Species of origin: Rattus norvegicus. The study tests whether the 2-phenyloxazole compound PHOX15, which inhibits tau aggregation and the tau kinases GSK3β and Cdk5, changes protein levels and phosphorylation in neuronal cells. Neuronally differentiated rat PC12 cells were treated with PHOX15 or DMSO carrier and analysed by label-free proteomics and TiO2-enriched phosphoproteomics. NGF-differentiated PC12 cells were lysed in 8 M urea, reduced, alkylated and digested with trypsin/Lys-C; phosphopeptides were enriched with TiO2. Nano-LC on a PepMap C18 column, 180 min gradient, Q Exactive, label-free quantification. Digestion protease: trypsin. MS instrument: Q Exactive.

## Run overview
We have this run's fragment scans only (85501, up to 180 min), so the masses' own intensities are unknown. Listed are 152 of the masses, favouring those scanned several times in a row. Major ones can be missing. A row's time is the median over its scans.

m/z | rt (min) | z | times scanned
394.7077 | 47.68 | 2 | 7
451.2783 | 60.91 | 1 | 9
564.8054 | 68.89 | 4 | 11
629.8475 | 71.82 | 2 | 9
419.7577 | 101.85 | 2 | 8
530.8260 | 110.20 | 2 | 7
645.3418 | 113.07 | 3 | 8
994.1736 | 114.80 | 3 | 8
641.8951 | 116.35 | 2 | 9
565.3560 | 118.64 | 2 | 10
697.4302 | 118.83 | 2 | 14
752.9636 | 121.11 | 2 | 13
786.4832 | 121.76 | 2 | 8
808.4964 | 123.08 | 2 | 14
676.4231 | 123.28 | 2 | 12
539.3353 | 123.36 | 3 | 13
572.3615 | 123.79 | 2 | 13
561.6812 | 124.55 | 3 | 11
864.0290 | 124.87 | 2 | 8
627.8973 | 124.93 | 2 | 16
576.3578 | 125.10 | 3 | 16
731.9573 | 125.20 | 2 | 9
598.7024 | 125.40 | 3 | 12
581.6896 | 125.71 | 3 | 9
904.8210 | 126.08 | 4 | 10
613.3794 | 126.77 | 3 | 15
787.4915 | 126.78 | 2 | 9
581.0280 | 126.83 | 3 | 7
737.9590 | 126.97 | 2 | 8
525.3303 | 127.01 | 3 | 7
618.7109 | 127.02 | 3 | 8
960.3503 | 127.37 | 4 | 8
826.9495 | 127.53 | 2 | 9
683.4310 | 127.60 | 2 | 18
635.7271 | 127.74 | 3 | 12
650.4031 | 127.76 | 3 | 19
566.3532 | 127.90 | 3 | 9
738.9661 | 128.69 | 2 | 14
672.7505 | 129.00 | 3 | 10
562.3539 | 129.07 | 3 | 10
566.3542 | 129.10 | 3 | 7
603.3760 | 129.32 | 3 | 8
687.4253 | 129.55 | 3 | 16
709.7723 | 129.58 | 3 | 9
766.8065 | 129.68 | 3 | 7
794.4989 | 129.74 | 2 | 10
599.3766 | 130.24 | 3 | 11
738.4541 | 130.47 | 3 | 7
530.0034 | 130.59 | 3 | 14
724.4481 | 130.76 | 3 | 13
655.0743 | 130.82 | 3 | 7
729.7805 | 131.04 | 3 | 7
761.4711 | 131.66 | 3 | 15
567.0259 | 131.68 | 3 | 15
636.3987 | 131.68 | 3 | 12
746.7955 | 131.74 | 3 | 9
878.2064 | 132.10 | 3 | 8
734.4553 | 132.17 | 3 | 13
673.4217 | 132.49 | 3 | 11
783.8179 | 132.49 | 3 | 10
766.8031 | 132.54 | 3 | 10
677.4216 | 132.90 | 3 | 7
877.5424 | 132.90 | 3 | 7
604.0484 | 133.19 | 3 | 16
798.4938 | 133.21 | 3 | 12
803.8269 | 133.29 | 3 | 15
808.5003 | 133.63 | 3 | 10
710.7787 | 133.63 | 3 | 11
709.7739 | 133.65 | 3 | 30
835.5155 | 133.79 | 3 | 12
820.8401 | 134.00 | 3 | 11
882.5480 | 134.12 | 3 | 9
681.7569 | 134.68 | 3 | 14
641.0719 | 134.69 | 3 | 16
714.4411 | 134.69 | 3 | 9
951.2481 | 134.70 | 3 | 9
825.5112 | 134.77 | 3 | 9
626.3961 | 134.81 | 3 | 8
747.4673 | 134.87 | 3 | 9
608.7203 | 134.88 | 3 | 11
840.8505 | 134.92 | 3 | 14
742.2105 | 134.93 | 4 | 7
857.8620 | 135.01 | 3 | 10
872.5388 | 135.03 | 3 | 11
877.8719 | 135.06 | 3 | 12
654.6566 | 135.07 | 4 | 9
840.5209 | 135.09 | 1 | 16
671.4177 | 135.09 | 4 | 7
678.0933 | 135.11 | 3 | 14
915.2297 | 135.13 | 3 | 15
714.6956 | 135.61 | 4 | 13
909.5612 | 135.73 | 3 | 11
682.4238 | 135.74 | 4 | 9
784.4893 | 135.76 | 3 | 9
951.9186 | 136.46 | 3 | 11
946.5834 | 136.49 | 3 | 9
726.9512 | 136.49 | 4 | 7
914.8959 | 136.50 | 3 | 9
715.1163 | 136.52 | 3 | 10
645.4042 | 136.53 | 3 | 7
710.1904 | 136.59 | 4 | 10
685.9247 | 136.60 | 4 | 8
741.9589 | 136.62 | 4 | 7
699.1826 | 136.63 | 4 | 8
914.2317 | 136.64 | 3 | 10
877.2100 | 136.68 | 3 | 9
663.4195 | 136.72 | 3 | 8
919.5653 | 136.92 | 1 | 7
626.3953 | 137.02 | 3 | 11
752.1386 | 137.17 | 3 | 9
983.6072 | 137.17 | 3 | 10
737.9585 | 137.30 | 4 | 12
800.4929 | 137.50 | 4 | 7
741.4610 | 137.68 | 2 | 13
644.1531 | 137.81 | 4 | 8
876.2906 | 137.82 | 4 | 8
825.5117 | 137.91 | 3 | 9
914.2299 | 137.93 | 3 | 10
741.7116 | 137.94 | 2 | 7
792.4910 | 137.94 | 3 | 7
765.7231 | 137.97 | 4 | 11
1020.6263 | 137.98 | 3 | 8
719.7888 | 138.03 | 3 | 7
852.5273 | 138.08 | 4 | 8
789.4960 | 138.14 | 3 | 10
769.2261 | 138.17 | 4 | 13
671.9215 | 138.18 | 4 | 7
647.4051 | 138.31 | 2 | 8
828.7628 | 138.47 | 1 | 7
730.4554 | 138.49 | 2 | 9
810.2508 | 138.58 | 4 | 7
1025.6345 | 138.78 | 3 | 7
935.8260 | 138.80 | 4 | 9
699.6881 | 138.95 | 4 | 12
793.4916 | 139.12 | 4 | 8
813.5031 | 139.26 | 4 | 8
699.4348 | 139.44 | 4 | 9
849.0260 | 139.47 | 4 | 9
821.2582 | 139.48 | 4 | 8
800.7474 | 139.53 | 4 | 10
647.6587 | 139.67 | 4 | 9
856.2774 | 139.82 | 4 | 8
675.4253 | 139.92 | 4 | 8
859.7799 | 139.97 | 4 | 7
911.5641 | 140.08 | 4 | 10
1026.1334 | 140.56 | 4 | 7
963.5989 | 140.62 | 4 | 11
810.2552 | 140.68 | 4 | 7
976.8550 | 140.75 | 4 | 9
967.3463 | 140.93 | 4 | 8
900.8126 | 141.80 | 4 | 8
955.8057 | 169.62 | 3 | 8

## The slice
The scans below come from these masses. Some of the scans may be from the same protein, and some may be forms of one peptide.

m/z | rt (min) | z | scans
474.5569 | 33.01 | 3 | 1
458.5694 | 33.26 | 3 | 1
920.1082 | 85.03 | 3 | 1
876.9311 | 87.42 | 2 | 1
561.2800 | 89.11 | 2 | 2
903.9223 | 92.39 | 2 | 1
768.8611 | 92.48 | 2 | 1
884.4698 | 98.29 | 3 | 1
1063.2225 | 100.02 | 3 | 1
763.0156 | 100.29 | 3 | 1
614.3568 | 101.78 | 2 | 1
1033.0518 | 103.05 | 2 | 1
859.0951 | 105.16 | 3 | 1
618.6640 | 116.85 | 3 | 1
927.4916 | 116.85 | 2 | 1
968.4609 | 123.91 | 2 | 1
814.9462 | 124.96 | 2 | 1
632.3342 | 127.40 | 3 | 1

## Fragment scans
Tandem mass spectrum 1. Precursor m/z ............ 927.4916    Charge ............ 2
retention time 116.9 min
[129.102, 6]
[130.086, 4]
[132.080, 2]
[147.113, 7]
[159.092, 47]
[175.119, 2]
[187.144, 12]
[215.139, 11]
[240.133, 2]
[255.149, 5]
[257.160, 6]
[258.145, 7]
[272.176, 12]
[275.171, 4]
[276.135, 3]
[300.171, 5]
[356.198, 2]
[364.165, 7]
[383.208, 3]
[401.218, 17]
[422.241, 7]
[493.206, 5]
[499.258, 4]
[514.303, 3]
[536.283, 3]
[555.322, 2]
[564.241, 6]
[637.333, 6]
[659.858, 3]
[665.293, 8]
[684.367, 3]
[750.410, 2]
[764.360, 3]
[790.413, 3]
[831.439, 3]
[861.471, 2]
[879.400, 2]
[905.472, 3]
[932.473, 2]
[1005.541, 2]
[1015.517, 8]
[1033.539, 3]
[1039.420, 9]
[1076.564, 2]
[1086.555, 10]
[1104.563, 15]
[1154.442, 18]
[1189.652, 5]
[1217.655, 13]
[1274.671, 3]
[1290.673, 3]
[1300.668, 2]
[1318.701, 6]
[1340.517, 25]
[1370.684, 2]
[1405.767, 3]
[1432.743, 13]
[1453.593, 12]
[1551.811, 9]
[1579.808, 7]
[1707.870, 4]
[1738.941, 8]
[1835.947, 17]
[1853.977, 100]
Leading candidate: DRLVAEFTTALTNFQK (prob. 99%)
From: Syntaxin-7 (Stx7, O70257)
Fragment ions: 1853.977: prec, 1104.563: b(10), 1217.655: b(11), 1432.743: b(13), 1086.555: b(10)-H2O, 1551.811: a(14), 1738.941: y(15), 1015.517: b(9)-H2O, 422.241: y(3), 1579.808: b(14), 258.145: y(2)-NH3, 147.113: y(1), 637.333: y(5), 257.160: y(2)-H2O, 1318.701: b(12), 129.102: y(1)-H2O, 1189.652: a(11), 275.171: y(2), 1707.870: b(15), 130.086: y(1)-NH3, 659.858: b(12)^2+, 1033.539: b(9), 831.439: b(7), 905.472: y(8)-NH3, 536.283: y(4), 684.367: b(6), 790.413: b(14)^2+, 932.473: b(8), 1300.668: b(12)-H2O, 1005.541: y(9)-H2O, 1370.684: y(12), 555.322: b(5), 750.410: y(6), 861.471: y(15)-NH3^2+
Likely also present: TLWLWDC(cam)DVTAEGC(cam)K, charge 2, m/z 927.41; its peaks: 215.139: b(2), 364.165: y(3), 401.218: b(3), 493.206: y(4), 514.303: b(4), 564.241: y(5), 665.293: y(6), 764.360: y(7), 1039.420: y(9), 1154.442: y(10), 1340.517: y(11)

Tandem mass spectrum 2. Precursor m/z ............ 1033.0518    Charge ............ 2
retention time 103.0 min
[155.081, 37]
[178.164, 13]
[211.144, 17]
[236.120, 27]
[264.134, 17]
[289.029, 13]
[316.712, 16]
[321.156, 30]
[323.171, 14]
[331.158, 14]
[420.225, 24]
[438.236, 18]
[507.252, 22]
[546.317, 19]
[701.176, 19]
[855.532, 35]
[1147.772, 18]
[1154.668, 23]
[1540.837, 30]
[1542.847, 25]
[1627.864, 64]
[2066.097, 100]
Leading candidate: GPPSVSPAMSPTTPLVLGAASK (prob. 90%)
From: AMP deaminase 3 (Ampd3, O09178)
Fragment ions: 1627.864: y(17), 155.081: b(2), 855.532: y(9), 321.156: b(4)-H2O, 1540.837: y(16), 420.225: b(5)-H2O, 1154.668: y(12), 507.252: b(6)-H2O, 546.317: y(6), 438.236: b(5), 211.144: internal-PL

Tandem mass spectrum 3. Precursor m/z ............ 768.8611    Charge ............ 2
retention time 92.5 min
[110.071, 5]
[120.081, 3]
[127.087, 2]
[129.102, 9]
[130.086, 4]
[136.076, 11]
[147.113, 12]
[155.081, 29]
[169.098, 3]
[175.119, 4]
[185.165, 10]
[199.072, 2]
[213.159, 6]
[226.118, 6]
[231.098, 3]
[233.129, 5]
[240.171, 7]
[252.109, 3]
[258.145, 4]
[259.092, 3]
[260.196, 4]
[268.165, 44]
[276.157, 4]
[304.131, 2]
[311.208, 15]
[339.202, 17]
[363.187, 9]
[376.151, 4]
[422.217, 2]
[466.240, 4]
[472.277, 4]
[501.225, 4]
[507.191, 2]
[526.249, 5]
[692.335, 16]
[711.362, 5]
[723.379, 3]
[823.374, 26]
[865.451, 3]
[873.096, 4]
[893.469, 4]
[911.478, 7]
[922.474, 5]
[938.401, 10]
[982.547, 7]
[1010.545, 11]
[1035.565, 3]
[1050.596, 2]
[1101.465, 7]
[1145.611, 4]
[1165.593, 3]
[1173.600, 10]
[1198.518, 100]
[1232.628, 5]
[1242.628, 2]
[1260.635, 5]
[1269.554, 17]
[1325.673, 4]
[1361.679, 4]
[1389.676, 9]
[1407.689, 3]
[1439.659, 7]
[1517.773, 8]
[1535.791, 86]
Leading candidate: PGLAPYDMPEYQR (prob. 99%)
From: AMP deaminase 3 (Ampd3, O09178)
Fragment ions: 1198.518: y(9), 268.165: b(3), 155.081: b(2), 823.374: y(6), 339.202: b(4), 1269.554: y(10), 692.335: y(5), 311.208: a(4), 136.076: immonium Y, 938.401: y(7), 240.171: a(3), 1101.465: y(8), 1439.659: y(12), 376.151: internal-PYD, 466.240: y(3), 175.119: y(1), 169.098: internal-AP, 507.191: internal-PYDM, 127.087: a(2)

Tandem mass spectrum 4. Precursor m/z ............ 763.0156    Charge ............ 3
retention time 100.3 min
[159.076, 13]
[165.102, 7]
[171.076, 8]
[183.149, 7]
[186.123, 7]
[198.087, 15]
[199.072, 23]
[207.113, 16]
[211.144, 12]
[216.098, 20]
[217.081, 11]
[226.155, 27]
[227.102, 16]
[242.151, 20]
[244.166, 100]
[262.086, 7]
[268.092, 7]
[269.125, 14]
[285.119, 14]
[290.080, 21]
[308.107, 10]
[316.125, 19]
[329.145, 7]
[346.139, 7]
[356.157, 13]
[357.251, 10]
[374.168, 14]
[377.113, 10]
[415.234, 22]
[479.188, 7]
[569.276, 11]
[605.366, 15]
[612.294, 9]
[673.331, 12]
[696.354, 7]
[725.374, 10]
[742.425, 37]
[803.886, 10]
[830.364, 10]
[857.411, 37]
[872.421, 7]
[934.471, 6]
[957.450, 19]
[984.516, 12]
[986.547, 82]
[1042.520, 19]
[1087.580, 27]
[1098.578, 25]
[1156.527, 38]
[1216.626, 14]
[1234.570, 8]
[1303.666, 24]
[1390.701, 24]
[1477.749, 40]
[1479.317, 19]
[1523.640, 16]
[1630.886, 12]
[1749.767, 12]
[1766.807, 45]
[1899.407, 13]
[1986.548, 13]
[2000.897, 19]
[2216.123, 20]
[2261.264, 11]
Leading candidate: ASQSFC(cam)ESSSETPFHFTLPK (prob. 99%)
From: TP53-binding protein 1 (Tp53bp1, F1M842)
Fragment ions: 244.166: y(2), 986.547: y(8), 1766.807: y(15), 1477.749: y(13), 742.425: y(6), 226.155: y(2)-H2O, 1087.580: y(9), 1303.666: y(11), 1390.701: y(12), 199.072: internal-ES-H2O, 290.080: internal-C(cam)E, 216.098: internal-SQ, 957.450: y(16)^2+, 2000.897: y(17), 605.366: y(5), 198.087: internal-SQ-H2O, 1216.626: y(10), 269.125: b(3)-H2O, 374.168: b(4), 159.076: b(2), 356.157: b(4)-H2O, 211.144: internal-LP, 1749.767: y(15)-NH3, 217.081: internal-ES, 803.886: y(14)^2+, 377.113: internal-C(cam)ES, 357.251: y(3), 308.107: internal-FC(cam), 262.086: internal-C(cam)E-CO, 183.149: internal-LP-CO

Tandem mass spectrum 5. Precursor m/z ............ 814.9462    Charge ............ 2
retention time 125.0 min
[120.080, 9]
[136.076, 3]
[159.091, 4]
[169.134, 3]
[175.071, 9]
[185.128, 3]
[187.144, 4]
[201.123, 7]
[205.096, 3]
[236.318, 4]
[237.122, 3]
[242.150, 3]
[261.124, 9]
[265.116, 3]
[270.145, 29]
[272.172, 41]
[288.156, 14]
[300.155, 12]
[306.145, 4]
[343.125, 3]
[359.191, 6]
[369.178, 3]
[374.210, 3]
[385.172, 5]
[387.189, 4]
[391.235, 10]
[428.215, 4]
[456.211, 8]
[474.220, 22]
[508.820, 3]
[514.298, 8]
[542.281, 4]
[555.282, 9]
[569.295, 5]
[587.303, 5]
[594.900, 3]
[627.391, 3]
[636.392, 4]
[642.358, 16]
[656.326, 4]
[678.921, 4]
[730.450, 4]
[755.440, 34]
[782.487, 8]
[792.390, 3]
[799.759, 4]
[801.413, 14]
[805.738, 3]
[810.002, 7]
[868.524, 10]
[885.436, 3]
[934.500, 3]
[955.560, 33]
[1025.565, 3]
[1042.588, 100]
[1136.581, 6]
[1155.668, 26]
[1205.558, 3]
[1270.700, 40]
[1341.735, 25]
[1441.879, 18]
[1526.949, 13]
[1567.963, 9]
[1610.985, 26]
Leading candidate: SSLADISSLLQIEPR (prob. 99%)
From: Mitochondrial import receptor subunit TOM34 (Tomm34, Q3KRD5)
Fragment ions: 1042.588: y(9), 272.172: y(2), 1270.700: y(11), 755.440: y(6), 955.560: y(8), 270.145: b(3)-H2O, 1155.668: y(10), 1341.735: y(12), 474.220: b(5), 642.358: y(5), 288.156: b(3), 300.155: internal-LAD, 868.524: y(7), 175.071: b(2), 456.211: b(5)-H2O, 514.298: y(4), 201.123: internal-SL, 359.191: b(4), 569.295: b(6)-H2O, 587.303: b(6), 656.326: b(7)-H2O, 387.189: internal-SLAD, 242.150: internal-LQ, 1025.565: y(9)-NH3, 185.128: internal-LA

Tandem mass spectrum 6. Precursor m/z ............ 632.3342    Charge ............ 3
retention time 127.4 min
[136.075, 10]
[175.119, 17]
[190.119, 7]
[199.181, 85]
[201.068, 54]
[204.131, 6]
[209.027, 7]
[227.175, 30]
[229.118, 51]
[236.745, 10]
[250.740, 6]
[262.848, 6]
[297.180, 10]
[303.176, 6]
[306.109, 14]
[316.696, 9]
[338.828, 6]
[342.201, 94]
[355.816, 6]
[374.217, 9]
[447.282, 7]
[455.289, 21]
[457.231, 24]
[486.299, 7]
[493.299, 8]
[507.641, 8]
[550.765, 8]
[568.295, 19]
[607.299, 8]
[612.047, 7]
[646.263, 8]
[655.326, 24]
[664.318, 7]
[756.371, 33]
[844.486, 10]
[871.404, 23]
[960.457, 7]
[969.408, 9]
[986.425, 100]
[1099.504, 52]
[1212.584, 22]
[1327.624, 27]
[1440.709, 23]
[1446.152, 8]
Leading candidate: LLDLLDLLDDTSGHAQR (prob. 99%)
From: AP-1 complex subunit gamma (Ap1g2, A6KGZ0)
Fragment ions: 986.425: y(9), 342.201: b(3), 199.181: a(2), 1099.504: y(10), 229.118: internal-LD, 756.371: y(7), 227.175: b(2), 1327.624: y(12), 457.231: internal-DLLD, 655.326: y(6), 871.404: y(8), 1440.709: y(13), 1212.584: y(11), 455.289: b(4), 568.295: y(5), 175.119: y(1), 969.408: y(9)-NH3, 374.217: y(3), 664.318: y(12)^2+, 303.176: y(2)

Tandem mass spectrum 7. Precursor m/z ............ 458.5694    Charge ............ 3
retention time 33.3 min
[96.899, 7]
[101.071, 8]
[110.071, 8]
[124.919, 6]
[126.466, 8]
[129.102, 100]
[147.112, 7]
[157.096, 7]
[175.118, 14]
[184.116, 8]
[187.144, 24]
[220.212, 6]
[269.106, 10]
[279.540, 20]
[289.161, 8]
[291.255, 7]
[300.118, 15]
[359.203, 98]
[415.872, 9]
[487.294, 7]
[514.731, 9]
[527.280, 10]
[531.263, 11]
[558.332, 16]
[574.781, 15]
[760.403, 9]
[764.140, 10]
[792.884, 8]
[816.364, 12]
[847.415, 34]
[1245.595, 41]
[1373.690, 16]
Leading candidate: KPSDVSSDAKPSR (prob. 90%)
From: Papillary renal cell carcinoma (Translocation-associated) (Predicted) (Prcc, A0A9K3Y8G4)
Fragment ions: 359.203: y(3), 1245.595: y(12), 847.415: y(8), 558.332: y(5), 1373.690: prec, 300.118: internal-PSD, 574.781: y(11)^2+, 175.118: y(1), 816.364: b(8), 531.263: y(10)^2+, 527.280: b(5), 415.872: y(12)^3+, 760.403: y(7), 157.096: b(3)^2+, 487.294: y(4)

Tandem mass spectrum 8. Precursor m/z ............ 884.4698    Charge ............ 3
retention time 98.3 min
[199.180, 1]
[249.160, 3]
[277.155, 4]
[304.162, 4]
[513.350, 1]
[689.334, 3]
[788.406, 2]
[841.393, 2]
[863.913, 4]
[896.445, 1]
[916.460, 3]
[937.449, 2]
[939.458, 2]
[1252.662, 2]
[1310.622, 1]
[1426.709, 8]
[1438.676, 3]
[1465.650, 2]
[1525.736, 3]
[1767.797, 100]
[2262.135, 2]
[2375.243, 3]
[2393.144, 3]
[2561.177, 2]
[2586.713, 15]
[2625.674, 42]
Leading candidate: IYITLTGVHQVPAENVQVHFTER (prob. 90%)
From: Calcyclin-binding protein (Cacybp, Q6AYK6)
Fragment ions: 1426.709: y(12), 277.155: b(2), 304.162: y(2), 249.160: a(2), 2375.243: y(21), 916.460: y(7), 689.334: y(5), 788.406: y(6)

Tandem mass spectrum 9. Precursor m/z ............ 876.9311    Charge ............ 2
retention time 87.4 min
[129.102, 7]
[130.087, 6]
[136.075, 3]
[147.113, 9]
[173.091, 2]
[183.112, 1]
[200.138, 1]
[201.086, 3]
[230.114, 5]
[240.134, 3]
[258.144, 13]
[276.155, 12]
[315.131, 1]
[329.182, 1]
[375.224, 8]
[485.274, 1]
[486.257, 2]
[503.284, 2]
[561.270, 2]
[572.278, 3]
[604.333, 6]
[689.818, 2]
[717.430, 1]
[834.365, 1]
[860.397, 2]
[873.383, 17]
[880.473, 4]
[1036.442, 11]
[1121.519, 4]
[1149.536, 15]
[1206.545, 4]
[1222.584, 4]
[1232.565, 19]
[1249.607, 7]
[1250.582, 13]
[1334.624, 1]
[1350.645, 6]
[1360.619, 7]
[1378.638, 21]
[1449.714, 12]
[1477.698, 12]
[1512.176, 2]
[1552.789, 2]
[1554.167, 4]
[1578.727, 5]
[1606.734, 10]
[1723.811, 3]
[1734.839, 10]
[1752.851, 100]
Leading candidate: AENTRWDYLTQVEK (prob. 99%)
From: Calcyclin-binding protein (Cacybp, Q6AYK6)
Fragment ions: 1752.851: prec, 1378.638: b(11), 1232.565: b(10)-H2O, 873.383: b(7), 1149.536: b(9), 258.144: y(2)-H2O, 1250.582: b(10), 1449.714: a(12), 276.155: y(2), 1477.698: b(12), 1036.442: b(8), 1606.734: b(13), 147.113: y(1), 375.224: y(3), 1360.619: b(11)-H2O, 129.102: y(1)-H2O, 130.087: y(1)-NH3, 604.333: y(5), 1350.645: a(11), 230.114: internal-TQ, 880.473: y(7), 1222.584: a(10), 201.086: b(2), 136.075: immonium Y, 572.278: b(5), 1552.789: y(12), 486.257: y(4)-NH3, 689.818: b(11)^2+, 173.091: a(2), 503.284: y(4), 485.274: y(4)-H2O, 315.131: b(3), 329.182: internal-TQV

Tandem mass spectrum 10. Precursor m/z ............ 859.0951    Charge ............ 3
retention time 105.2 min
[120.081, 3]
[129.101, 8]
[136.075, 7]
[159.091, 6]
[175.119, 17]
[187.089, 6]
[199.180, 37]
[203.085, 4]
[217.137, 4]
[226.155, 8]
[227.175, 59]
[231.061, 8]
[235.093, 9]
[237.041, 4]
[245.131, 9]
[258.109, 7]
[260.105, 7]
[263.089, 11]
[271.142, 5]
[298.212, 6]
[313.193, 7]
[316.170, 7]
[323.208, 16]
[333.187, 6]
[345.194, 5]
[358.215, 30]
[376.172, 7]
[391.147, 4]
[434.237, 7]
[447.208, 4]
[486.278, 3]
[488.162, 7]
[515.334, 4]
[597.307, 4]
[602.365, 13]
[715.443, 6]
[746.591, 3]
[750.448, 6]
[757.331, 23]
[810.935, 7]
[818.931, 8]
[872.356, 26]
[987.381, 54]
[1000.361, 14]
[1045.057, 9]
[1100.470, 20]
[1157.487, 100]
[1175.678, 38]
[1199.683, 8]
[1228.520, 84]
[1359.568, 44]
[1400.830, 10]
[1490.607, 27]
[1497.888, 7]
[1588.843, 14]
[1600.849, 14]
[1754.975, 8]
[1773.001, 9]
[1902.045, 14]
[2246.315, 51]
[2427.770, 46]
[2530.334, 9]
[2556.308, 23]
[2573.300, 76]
Leading candidate: DDQEWESTSPPKPTVYISGVIAR (prob. 90%)
From: Death-associated protein 1 (Dap, Q9QX67)
Fragment ions: 1175.678: y(11), 175.119: y(1), 1902.045: y(18), 602.365: y(6), 1400.830: y(13), 1773.001: y(17), 231.061: b(2), 1754.975: y(17)-H2O, 488.162: b(4), 136.075: immonium Y, 1497.888: y(14), 715.443: y(7), 159.091: immonium W, 515.334: y(5)
Likely also present: LLMMAGIDDC(cam)YTSAR, charge 2, m/z 858.89; its peaks: 227.175: b(2), 333.187: y(3), 358.215: b(3), 434.237: y(4), 757.331: y(6), 872.356: y(7), 987.381: y(8), 1100.470: y(9), 1157.487: y(10), 1359.568: y(12), 1490.607: y(13)

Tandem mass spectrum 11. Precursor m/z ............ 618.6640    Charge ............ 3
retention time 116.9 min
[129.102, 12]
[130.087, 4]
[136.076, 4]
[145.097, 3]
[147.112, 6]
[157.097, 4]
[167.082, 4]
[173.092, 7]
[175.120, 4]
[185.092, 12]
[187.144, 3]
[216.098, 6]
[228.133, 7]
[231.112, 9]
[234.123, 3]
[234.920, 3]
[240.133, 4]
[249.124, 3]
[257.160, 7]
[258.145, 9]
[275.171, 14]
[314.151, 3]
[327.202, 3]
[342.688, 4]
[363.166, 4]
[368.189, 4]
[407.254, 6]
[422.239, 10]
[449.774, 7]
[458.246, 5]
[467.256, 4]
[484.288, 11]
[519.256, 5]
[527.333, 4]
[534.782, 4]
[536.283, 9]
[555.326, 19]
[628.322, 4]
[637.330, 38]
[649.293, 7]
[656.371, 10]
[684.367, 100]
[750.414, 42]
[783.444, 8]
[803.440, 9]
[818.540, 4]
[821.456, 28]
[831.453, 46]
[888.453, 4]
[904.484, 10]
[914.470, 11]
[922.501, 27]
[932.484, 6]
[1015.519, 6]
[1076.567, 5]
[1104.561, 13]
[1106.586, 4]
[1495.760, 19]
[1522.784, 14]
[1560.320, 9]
The same neutral mass as scan 1, in a different charge state and at about the same time. The peaks in common include that scan's b(8), b(10), y(1), y(2), y(3), y(4), y(5) and y(6).
Leading candidate: DRLVAEFTTALTNFQK (prob. 99%)
From: Syntaxin-7 (Stx7, O70257)
Fragment ions: 684.367: b(6), 750.414: y(6), 637.330: y(5), 821.456: y(7), 922.501: y(8), 555.326: b(5), 275.171: y(2), 1104.561: b(10), 129.102: y(1)-H2O, 484.288: b(4), 914.470: b(8)-H2O, 656.371: a(6), 904.484: y(8)-H2O, 422.239: y(3), 258.145: y(2)-NH3, 803.440: y(7)-H2O, 231.112: internal-FT-H2O, 536.283: y(4), 257.160: y(2)-H2O, 173.092: internal-TA, 1015.519: b(9)-H2O, 216.098: internal-TN, 147.112: y(1), 932.484: b(8), 1076.567: a(10), 519.256: y(4)-NH3, 467.256: b(4)-NH3, 527.333: a(5), 363.166: internal-TNF, 130.087: y(1)-NH3, 342.688: b(6)^2+, 368.189: b(3)-NH3, 145.097: internal-TA-CO, 249.124: internal-FT

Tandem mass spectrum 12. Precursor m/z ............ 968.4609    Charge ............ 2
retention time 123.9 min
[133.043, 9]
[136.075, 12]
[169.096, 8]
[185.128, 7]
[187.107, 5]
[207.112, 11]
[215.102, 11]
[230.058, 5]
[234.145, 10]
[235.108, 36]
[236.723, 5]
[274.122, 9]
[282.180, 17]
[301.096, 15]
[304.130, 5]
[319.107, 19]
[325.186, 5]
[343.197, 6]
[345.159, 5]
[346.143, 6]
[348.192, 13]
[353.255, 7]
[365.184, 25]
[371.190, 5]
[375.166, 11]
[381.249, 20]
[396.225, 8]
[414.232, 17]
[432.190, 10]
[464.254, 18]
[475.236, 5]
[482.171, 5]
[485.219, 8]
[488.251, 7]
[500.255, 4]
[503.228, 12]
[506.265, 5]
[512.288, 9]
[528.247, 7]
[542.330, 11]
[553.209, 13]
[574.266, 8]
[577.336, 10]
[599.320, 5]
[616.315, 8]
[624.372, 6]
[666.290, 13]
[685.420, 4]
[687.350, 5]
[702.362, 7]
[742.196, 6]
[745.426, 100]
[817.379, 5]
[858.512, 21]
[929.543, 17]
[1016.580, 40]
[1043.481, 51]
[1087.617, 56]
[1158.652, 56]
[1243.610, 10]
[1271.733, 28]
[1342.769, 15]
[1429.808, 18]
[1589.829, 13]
Leading candidate: DVMSLFTVPEDC(cam)PIGQK (prob. 90%)
From: a variant or close relative of AMP deaminase 3 (Ampd3, O09178)
Fragment ions: 1043.481: y(9), 542.330: y(5), 215.102: b(2), 1243.610: y(11), 133.043: immonium C(cam), 702.362: y(6), 528.247: b(5)-H2O, 346.143: b(3), 817.379: y(7), 187.107: a(2)
Likely also present: YAIC(cam)SALAASALPALVMSK, charge 2, m/z 969.01; its peaks: 234.145: y(2), 235.108: b(2), 348.192: b(3), 365.184: y(3), 464.254: y(4), 577.336: y(5), 666.290: b(6), 745.426: y(7), 858.512: y(8), 929.543: y(9), 1016.580: y(10), 1087.617: y(11), 1158.652: y(12), 1271.733: y(13), 1342.769: y(14), 1429.808: y(15), 1589.829: y(16)

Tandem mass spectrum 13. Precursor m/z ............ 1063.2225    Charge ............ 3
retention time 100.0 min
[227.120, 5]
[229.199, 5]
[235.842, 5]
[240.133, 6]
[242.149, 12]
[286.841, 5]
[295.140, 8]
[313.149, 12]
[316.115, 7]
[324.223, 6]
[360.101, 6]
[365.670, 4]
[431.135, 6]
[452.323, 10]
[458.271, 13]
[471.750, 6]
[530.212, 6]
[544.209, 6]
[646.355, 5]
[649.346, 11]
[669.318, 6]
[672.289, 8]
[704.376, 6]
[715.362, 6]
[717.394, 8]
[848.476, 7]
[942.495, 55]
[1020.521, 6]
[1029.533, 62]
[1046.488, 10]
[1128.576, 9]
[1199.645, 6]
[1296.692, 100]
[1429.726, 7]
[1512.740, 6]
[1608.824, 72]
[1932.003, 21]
Leading candidate: LQDDEAVDIEKPLLPSQPAVSPQASTPVSR (prob. 90%)
From: TP53-binding protein 1 (Tp53bp1, F1M842)
Fragment ions: 1296.692: y(13), 1608.824: y(16), 1029.533: y(10), 942.495: y(9), 458.271: y(4), 313.149: internal-PSQ, 242.149: b(2), 452.323: internal-KPLL, 295.140: internal-PSQ-H2O, 717.394: y(7), 672.289: b(6), 316.115: internal-DEA, 471.750: y(9)^2+, 360.101: internal-DDE, 1199.645: y(12), 704.376: y(14)-NH3^2+, 646.355: y(6)

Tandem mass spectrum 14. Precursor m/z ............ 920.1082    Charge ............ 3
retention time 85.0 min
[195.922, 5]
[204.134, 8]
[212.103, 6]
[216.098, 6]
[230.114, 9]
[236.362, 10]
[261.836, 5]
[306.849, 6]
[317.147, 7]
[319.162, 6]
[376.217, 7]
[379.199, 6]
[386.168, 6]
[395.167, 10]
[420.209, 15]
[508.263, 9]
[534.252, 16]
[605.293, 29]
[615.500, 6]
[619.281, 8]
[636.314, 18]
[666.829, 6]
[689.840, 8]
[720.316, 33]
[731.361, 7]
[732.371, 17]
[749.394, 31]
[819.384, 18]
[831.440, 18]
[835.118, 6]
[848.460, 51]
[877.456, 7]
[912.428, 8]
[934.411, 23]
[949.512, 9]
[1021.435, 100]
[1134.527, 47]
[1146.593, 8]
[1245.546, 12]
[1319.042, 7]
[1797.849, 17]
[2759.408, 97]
Leading candidate: QEHLQLVTTNSGSTQLSDVDANTDGK (prob. 99%)
From: TP53-binding protein 1 (Tp53bp1, F1M842)
Fragment ions: 1021.435: y(10), 848.460: b(7), 1134.527: y(11), 720.316: y(7), 749.394: b(6), 605.293: y(6), 934.411: y(9), 831.440: b(7)-NH3, 819.384: y(8), 636.314: b(5), 732.371: b(6)-NH3, 534.252: y(5), 420.209: y(4), 395.167: b(3), 230.114: a(2), 949.512: b(8), 1146.593: b(10)-H2O, 689.840: b(13)-NH3^2+, 619.281: b(5)-NH3, 204.134: y(2), 317.147: internal-TTN, 319.162: y(3), 216.098: internal-TN

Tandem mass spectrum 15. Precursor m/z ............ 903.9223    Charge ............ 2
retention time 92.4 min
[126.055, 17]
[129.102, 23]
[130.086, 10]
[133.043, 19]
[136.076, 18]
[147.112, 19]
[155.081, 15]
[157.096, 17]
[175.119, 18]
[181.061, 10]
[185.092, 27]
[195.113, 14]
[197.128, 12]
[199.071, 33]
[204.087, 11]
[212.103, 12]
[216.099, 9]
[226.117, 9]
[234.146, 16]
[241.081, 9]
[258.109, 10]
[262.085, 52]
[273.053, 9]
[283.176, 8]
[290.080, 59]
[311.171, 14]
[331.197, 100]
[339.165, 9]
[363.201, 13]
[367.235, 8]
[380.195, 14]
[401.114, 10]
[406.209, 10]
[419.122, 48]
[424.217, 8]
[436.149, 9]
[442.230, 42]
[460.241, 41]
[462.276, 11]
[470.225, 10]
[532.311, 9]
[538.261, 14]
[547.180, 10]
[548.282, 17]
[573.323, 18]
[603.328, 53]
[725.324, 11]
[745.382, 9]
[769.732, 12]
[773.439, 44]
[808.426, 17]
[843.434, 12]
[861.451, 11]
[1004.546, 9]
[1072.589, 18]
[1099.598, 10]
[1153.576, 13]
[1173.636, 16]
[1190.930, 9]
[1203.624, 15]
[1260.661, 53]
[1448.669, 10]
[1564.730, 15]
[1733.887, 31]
Leading candidate: C(cam)EEQSTDAISIIEPSK (prob. 99%)
From: TP53-binding protein 1 (Tp53bp1, F1M842)
Fragment ions: 331.197: y(3), 290.080: b(2), 1260.661: y(12), 262.085: a(2), 419.122: b(3), 773.439: y(7), 442.230: y(4)-H2O, 460.241: y(4), 185.092: internal-PS, 129.102: y(1)-H2O, 147.112: y(1), 133.043: a(1), 573.323: y(5), 1072.589: y(10), 157.096: internal-PS-CO, 234.146: y(2), 1173.636: y(11), 258.109: internal-EQ, 547.180: b(4), 130.086: y(1)-NH3, 401.114: b(3)-H2O, 216.099: internal-QS

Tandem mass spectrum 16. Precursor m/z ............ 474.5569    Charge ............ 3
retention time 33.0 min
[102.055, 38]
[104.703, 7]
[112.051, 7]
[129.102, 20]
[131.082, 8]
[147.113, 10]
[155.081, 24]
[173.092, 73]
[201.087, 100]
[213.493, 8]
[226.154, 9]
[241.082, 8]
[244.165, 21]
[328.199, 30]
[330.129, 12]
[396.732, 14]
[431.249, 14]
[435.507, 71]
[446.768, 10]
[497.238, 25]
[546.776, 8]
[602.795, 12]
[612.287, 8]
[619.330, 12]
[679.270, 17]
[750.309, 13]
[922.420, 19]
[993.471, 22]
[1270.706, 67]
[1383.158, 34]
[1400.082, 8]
Leading candidate: AEEVASSETHHPK (prob. 90%)
From: Cytoskeleton associated protein 2 (Ckap2, D3ZPD0)
Fragment ions: 201.087: b(2), 173.092: a(2), 102.055: immonium E, 497.238: y(9)^2+, 993.471: y(9), 244.165: y(2), 129.102: y(1)-H2O, 330.129: b(3), 619.330: y(5), 147.113: y(1), 226.154: y(2)-H2O, 546.776: y(10)^2+

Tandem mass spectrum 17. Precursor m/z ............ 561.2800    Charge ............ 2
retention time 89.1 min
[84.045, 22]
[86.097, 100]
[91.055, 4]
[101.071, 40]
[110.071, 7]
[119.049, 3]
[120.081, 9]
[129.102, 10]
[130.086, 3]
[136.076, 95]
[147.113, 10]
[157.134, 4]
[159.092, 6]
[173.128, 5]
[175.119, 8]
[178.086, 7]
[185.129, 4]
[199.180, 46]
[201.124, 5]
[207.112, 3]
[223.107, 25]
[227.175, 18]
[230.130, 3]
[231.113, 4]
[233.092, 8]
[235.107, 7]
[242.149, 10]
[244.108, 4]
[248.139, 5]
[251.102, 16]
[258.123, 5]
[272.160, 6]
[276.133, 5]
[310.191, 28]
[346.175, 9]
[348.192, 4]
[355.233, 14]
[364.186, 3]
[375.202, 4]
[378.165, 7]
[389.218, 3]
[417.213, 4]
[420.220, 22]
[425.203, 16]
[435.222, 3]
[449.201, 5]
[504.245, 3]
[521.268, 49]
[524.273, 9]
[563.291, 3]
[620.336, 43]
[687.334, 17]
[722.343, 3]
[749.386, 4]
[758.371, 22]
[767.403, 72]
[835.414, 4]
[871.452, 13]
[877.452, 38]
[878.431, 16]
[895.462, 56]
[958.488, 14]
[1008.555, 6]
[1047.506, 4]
Leading candidate: YSLAYVDYK (prob. 99%)
From: Mitochondrial import receptor subunit TOM34 (Tomm34, Q3KRD5)
Fragment ions: 86.097: immonium L/I, 136.076: immonium Y, 223.107: a(2), 758.371: y(6), 687.334: y(5), 251.102: b(2), 425.203: y(3), 958.488: y(8), 871.452: y(7), 147.113: y(1), 129.102: y(1)-H2O, 524.273: y(4), 346.175: b(3)-H2O, 233.092: b(2)-H2O, 378.165: internal-YVD, 272.160: internal-SLA, 449.201: internal-AYVD, 348.192: internal-LAY, 417.213: b(4)-H2O, 435.222: b(4), 364.186: b(3), 130.086: y(1)-NH3
Likely also present: LLQFVTGTSR, charge 2, m/z 561.32; its peaks: 175.119: y(1), 227.175: b(2), 355.233: b(3), 420.220: y(4), 521.268: y(5), 620.336: y(6), 767.403: y(7), 895.462: y(8)

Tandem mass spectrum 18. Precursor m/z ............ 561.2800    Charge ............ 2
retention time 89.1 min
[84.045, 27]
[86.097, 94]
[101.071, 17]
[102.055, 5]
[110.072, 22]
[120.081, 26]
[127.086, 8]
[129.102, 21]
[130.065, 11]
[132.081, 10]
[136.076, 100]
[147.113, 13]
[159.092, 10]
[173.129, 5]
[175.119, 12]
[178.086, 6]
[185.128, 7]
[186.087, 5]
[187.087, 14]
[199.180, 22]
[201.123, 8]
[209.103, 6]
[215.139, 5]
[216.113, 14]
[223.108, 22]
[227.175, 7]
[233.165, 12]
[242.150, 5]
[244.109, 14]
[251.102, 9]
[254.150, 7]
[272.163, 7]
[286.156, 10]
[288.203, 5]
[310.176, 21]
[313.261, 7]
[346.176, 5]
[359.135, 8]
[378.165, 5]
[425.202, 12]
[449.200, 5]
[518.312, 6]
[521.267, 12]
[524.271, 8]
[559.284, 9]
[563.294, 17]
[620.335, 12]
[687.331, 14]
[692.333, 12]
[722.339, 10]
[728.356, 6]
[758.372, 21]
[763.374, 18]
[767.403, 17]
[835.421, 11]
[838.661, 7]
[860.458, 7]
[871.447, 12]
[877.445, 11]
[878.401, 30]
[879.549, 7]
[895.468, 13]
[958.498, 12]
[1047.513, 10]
Same precursor as scan 17 and at about the same time. Shared peaks include that scan's b(2), y(1), y(3), y(4), y(5), y(6) and y(7).
Leading candidate: YSLAYVDYK (prob. 99%)
From: Mitochondrial import receptor subunit TOM34 (Tomm34, Q3KRD5)
Fragment ions: 136.076: immonium Y, 86.097: immonium L/I, 223.108: a(2), 129.102: y(1)-H2O, 758.372: y(6), 310.176: y(2), 687.331: y(5), 147.113: y(1), 871.447: y(7), 425.202: y(3), 251.102: b(2), 524.271: y(4), 378.165: internal-YVD, 346.176: b(3)-H2O, 449.200: internal-AYVD
Likely also present: GWDAEGSPFR, charge 2, m/z 561.25; its peaks: 175.119: y(1), 244.109: b(2), 359.135: b(3), 563.294: y(5), 692.333: y(6), 763.374: y(7), 878.401: y(8)

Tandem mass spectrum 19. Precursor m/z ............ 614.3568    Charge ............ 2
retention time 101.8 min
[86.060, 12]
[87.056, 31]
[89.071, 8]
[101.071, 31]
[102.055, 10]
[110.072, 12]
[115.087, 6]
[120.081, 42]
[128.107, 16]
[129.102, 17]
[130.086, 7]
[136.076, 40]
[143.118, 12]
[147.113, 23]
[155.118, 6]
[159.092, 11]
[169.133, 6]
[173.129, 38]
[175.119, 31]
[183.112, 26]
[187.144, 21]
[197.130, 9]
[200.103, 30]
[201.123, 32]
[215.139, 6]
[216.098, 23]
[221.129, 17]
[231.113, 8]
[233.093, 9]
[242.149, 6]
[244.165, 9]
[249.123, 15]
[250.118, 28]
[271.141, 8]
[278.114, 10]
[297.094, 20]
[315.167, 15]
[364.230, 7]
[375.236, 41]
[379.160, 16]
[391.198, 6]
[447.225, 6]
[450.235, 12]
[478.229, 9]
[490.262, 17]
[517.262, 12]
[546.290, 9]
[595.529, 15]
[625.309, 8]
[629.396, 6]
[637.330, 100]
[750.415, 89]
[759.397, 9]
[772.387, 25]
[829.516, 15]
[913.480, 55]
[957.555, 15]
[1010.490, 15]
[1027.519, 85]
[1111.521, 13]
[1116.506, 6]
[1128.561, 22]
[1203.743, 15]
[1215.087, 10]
Leading candidate: AQAQSILEVLR (prob. 70%); or something else (prob. 30%)
From: Zinc finger ZZ-type and EF-hand domain containing 1 (Zzef1, D3ZG78), if the peptide is right
Fragment ions: 175.119: y(1), 101.071: immonium Q, 200.103: b(2), 829.516: y(7), 102.055: immonium E, 271.141: b(3), 629.396: y(5)
Likely also present: VTNYIFDSLR, charge 2, m/z 614.32; its peaks: 201.123: b(2), 315.167: b(3), 375.236: y(3), 478.229: b(4), 490.262: y(4), 637.330: y(5), 750.415: y(6), 913.480: y(7), 1027.519: y(8), 1128.561: y(9)

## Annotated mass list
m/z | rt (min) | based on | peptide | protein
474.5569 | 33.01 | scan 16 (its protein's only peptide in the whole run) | AEEVASSETHHPK | Ckap2 (rests on one peptide)
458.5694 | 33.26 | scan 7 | KPSDVSSDAKPSR | Prcc
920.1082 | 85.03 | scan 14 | QEHLQLVTTNSGSTQLSDVDANTDGK | Tp53bp1
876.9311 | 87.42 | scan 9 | AENTRWDYLTQVEK | Cacybp
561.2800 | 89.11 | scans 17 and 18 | YSLAYVDYK | Tomm34
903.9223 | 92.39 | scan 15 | C(cam)EEQSTDAISIIEPSK | Tp53bp1
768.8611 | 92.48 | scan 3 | PGLAPYDMPEYQR | Ampd3
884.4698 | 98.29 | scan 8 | IYITLTGVHQVPAENVQVHFTER | Cacybp
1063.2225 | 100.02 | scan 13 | LQDDEAVDIEKPLLPSQPAVSPQASTPVSR | Tp53bp1
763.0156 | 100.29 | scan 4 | ASQSFC(cam)ESSSETPFHFTLPK | Tp53bp1
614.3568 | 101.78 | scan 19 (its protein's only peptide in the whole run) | AQAQSILEVLR (uncertain) | Zzef1, if the peptide is right (rests on one peptide)
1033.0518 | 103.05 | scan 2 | GPPSVSPAMSPTTPLVLGAASK | Ampd3
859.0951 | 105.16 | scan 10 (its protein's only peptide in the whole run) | DDQEWESTSPPKPTVYISGVIAR | Dap (rests on one peptide)
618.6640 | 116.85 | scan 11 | DRLVAEFTTALTNFQK | Stx7
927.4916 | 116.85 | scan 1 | DRLVAEFTTALTNFQK | Stx7
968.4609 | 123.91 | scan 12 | DVMSLFTVPEDC(cam)PIGQK | a variant or close relative of Ampd3
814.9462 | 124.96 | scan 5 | SSLADISSLLQIEPR | Tomm34
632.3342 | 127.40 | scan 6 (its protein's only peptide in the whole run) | LLDLLDLLDDTSGHAQR | Ap1g2 (rests on one peptide)

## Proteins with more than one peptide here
- Scans 2, 3 and 12: 3 peptides of AMP deaminase 3 (Ampd3, O09178) or of its close relatives.
- Scans 4, 13, 14 and 15: 4 peptides of TP53-binding protein 1 (Tp53bp1, F1M842). These scans cover residues 195-220, 224-239, 411-440 and 890-909 of its 1972 residues.
- Scans 5, 17 and 18: 2 peptides of Mitochondrial import receptor subunit TOM34 (Tomm34, Q3KRD5). These scans cover residues 101-109 and 279-293 of its 309 residues.
- Scans 8 and 9: 2 peptides of Calcyclin-binding protein (Cacybp, Q6AYK6). These scans cover residues 90-112 and 159-172 of its 229 residues.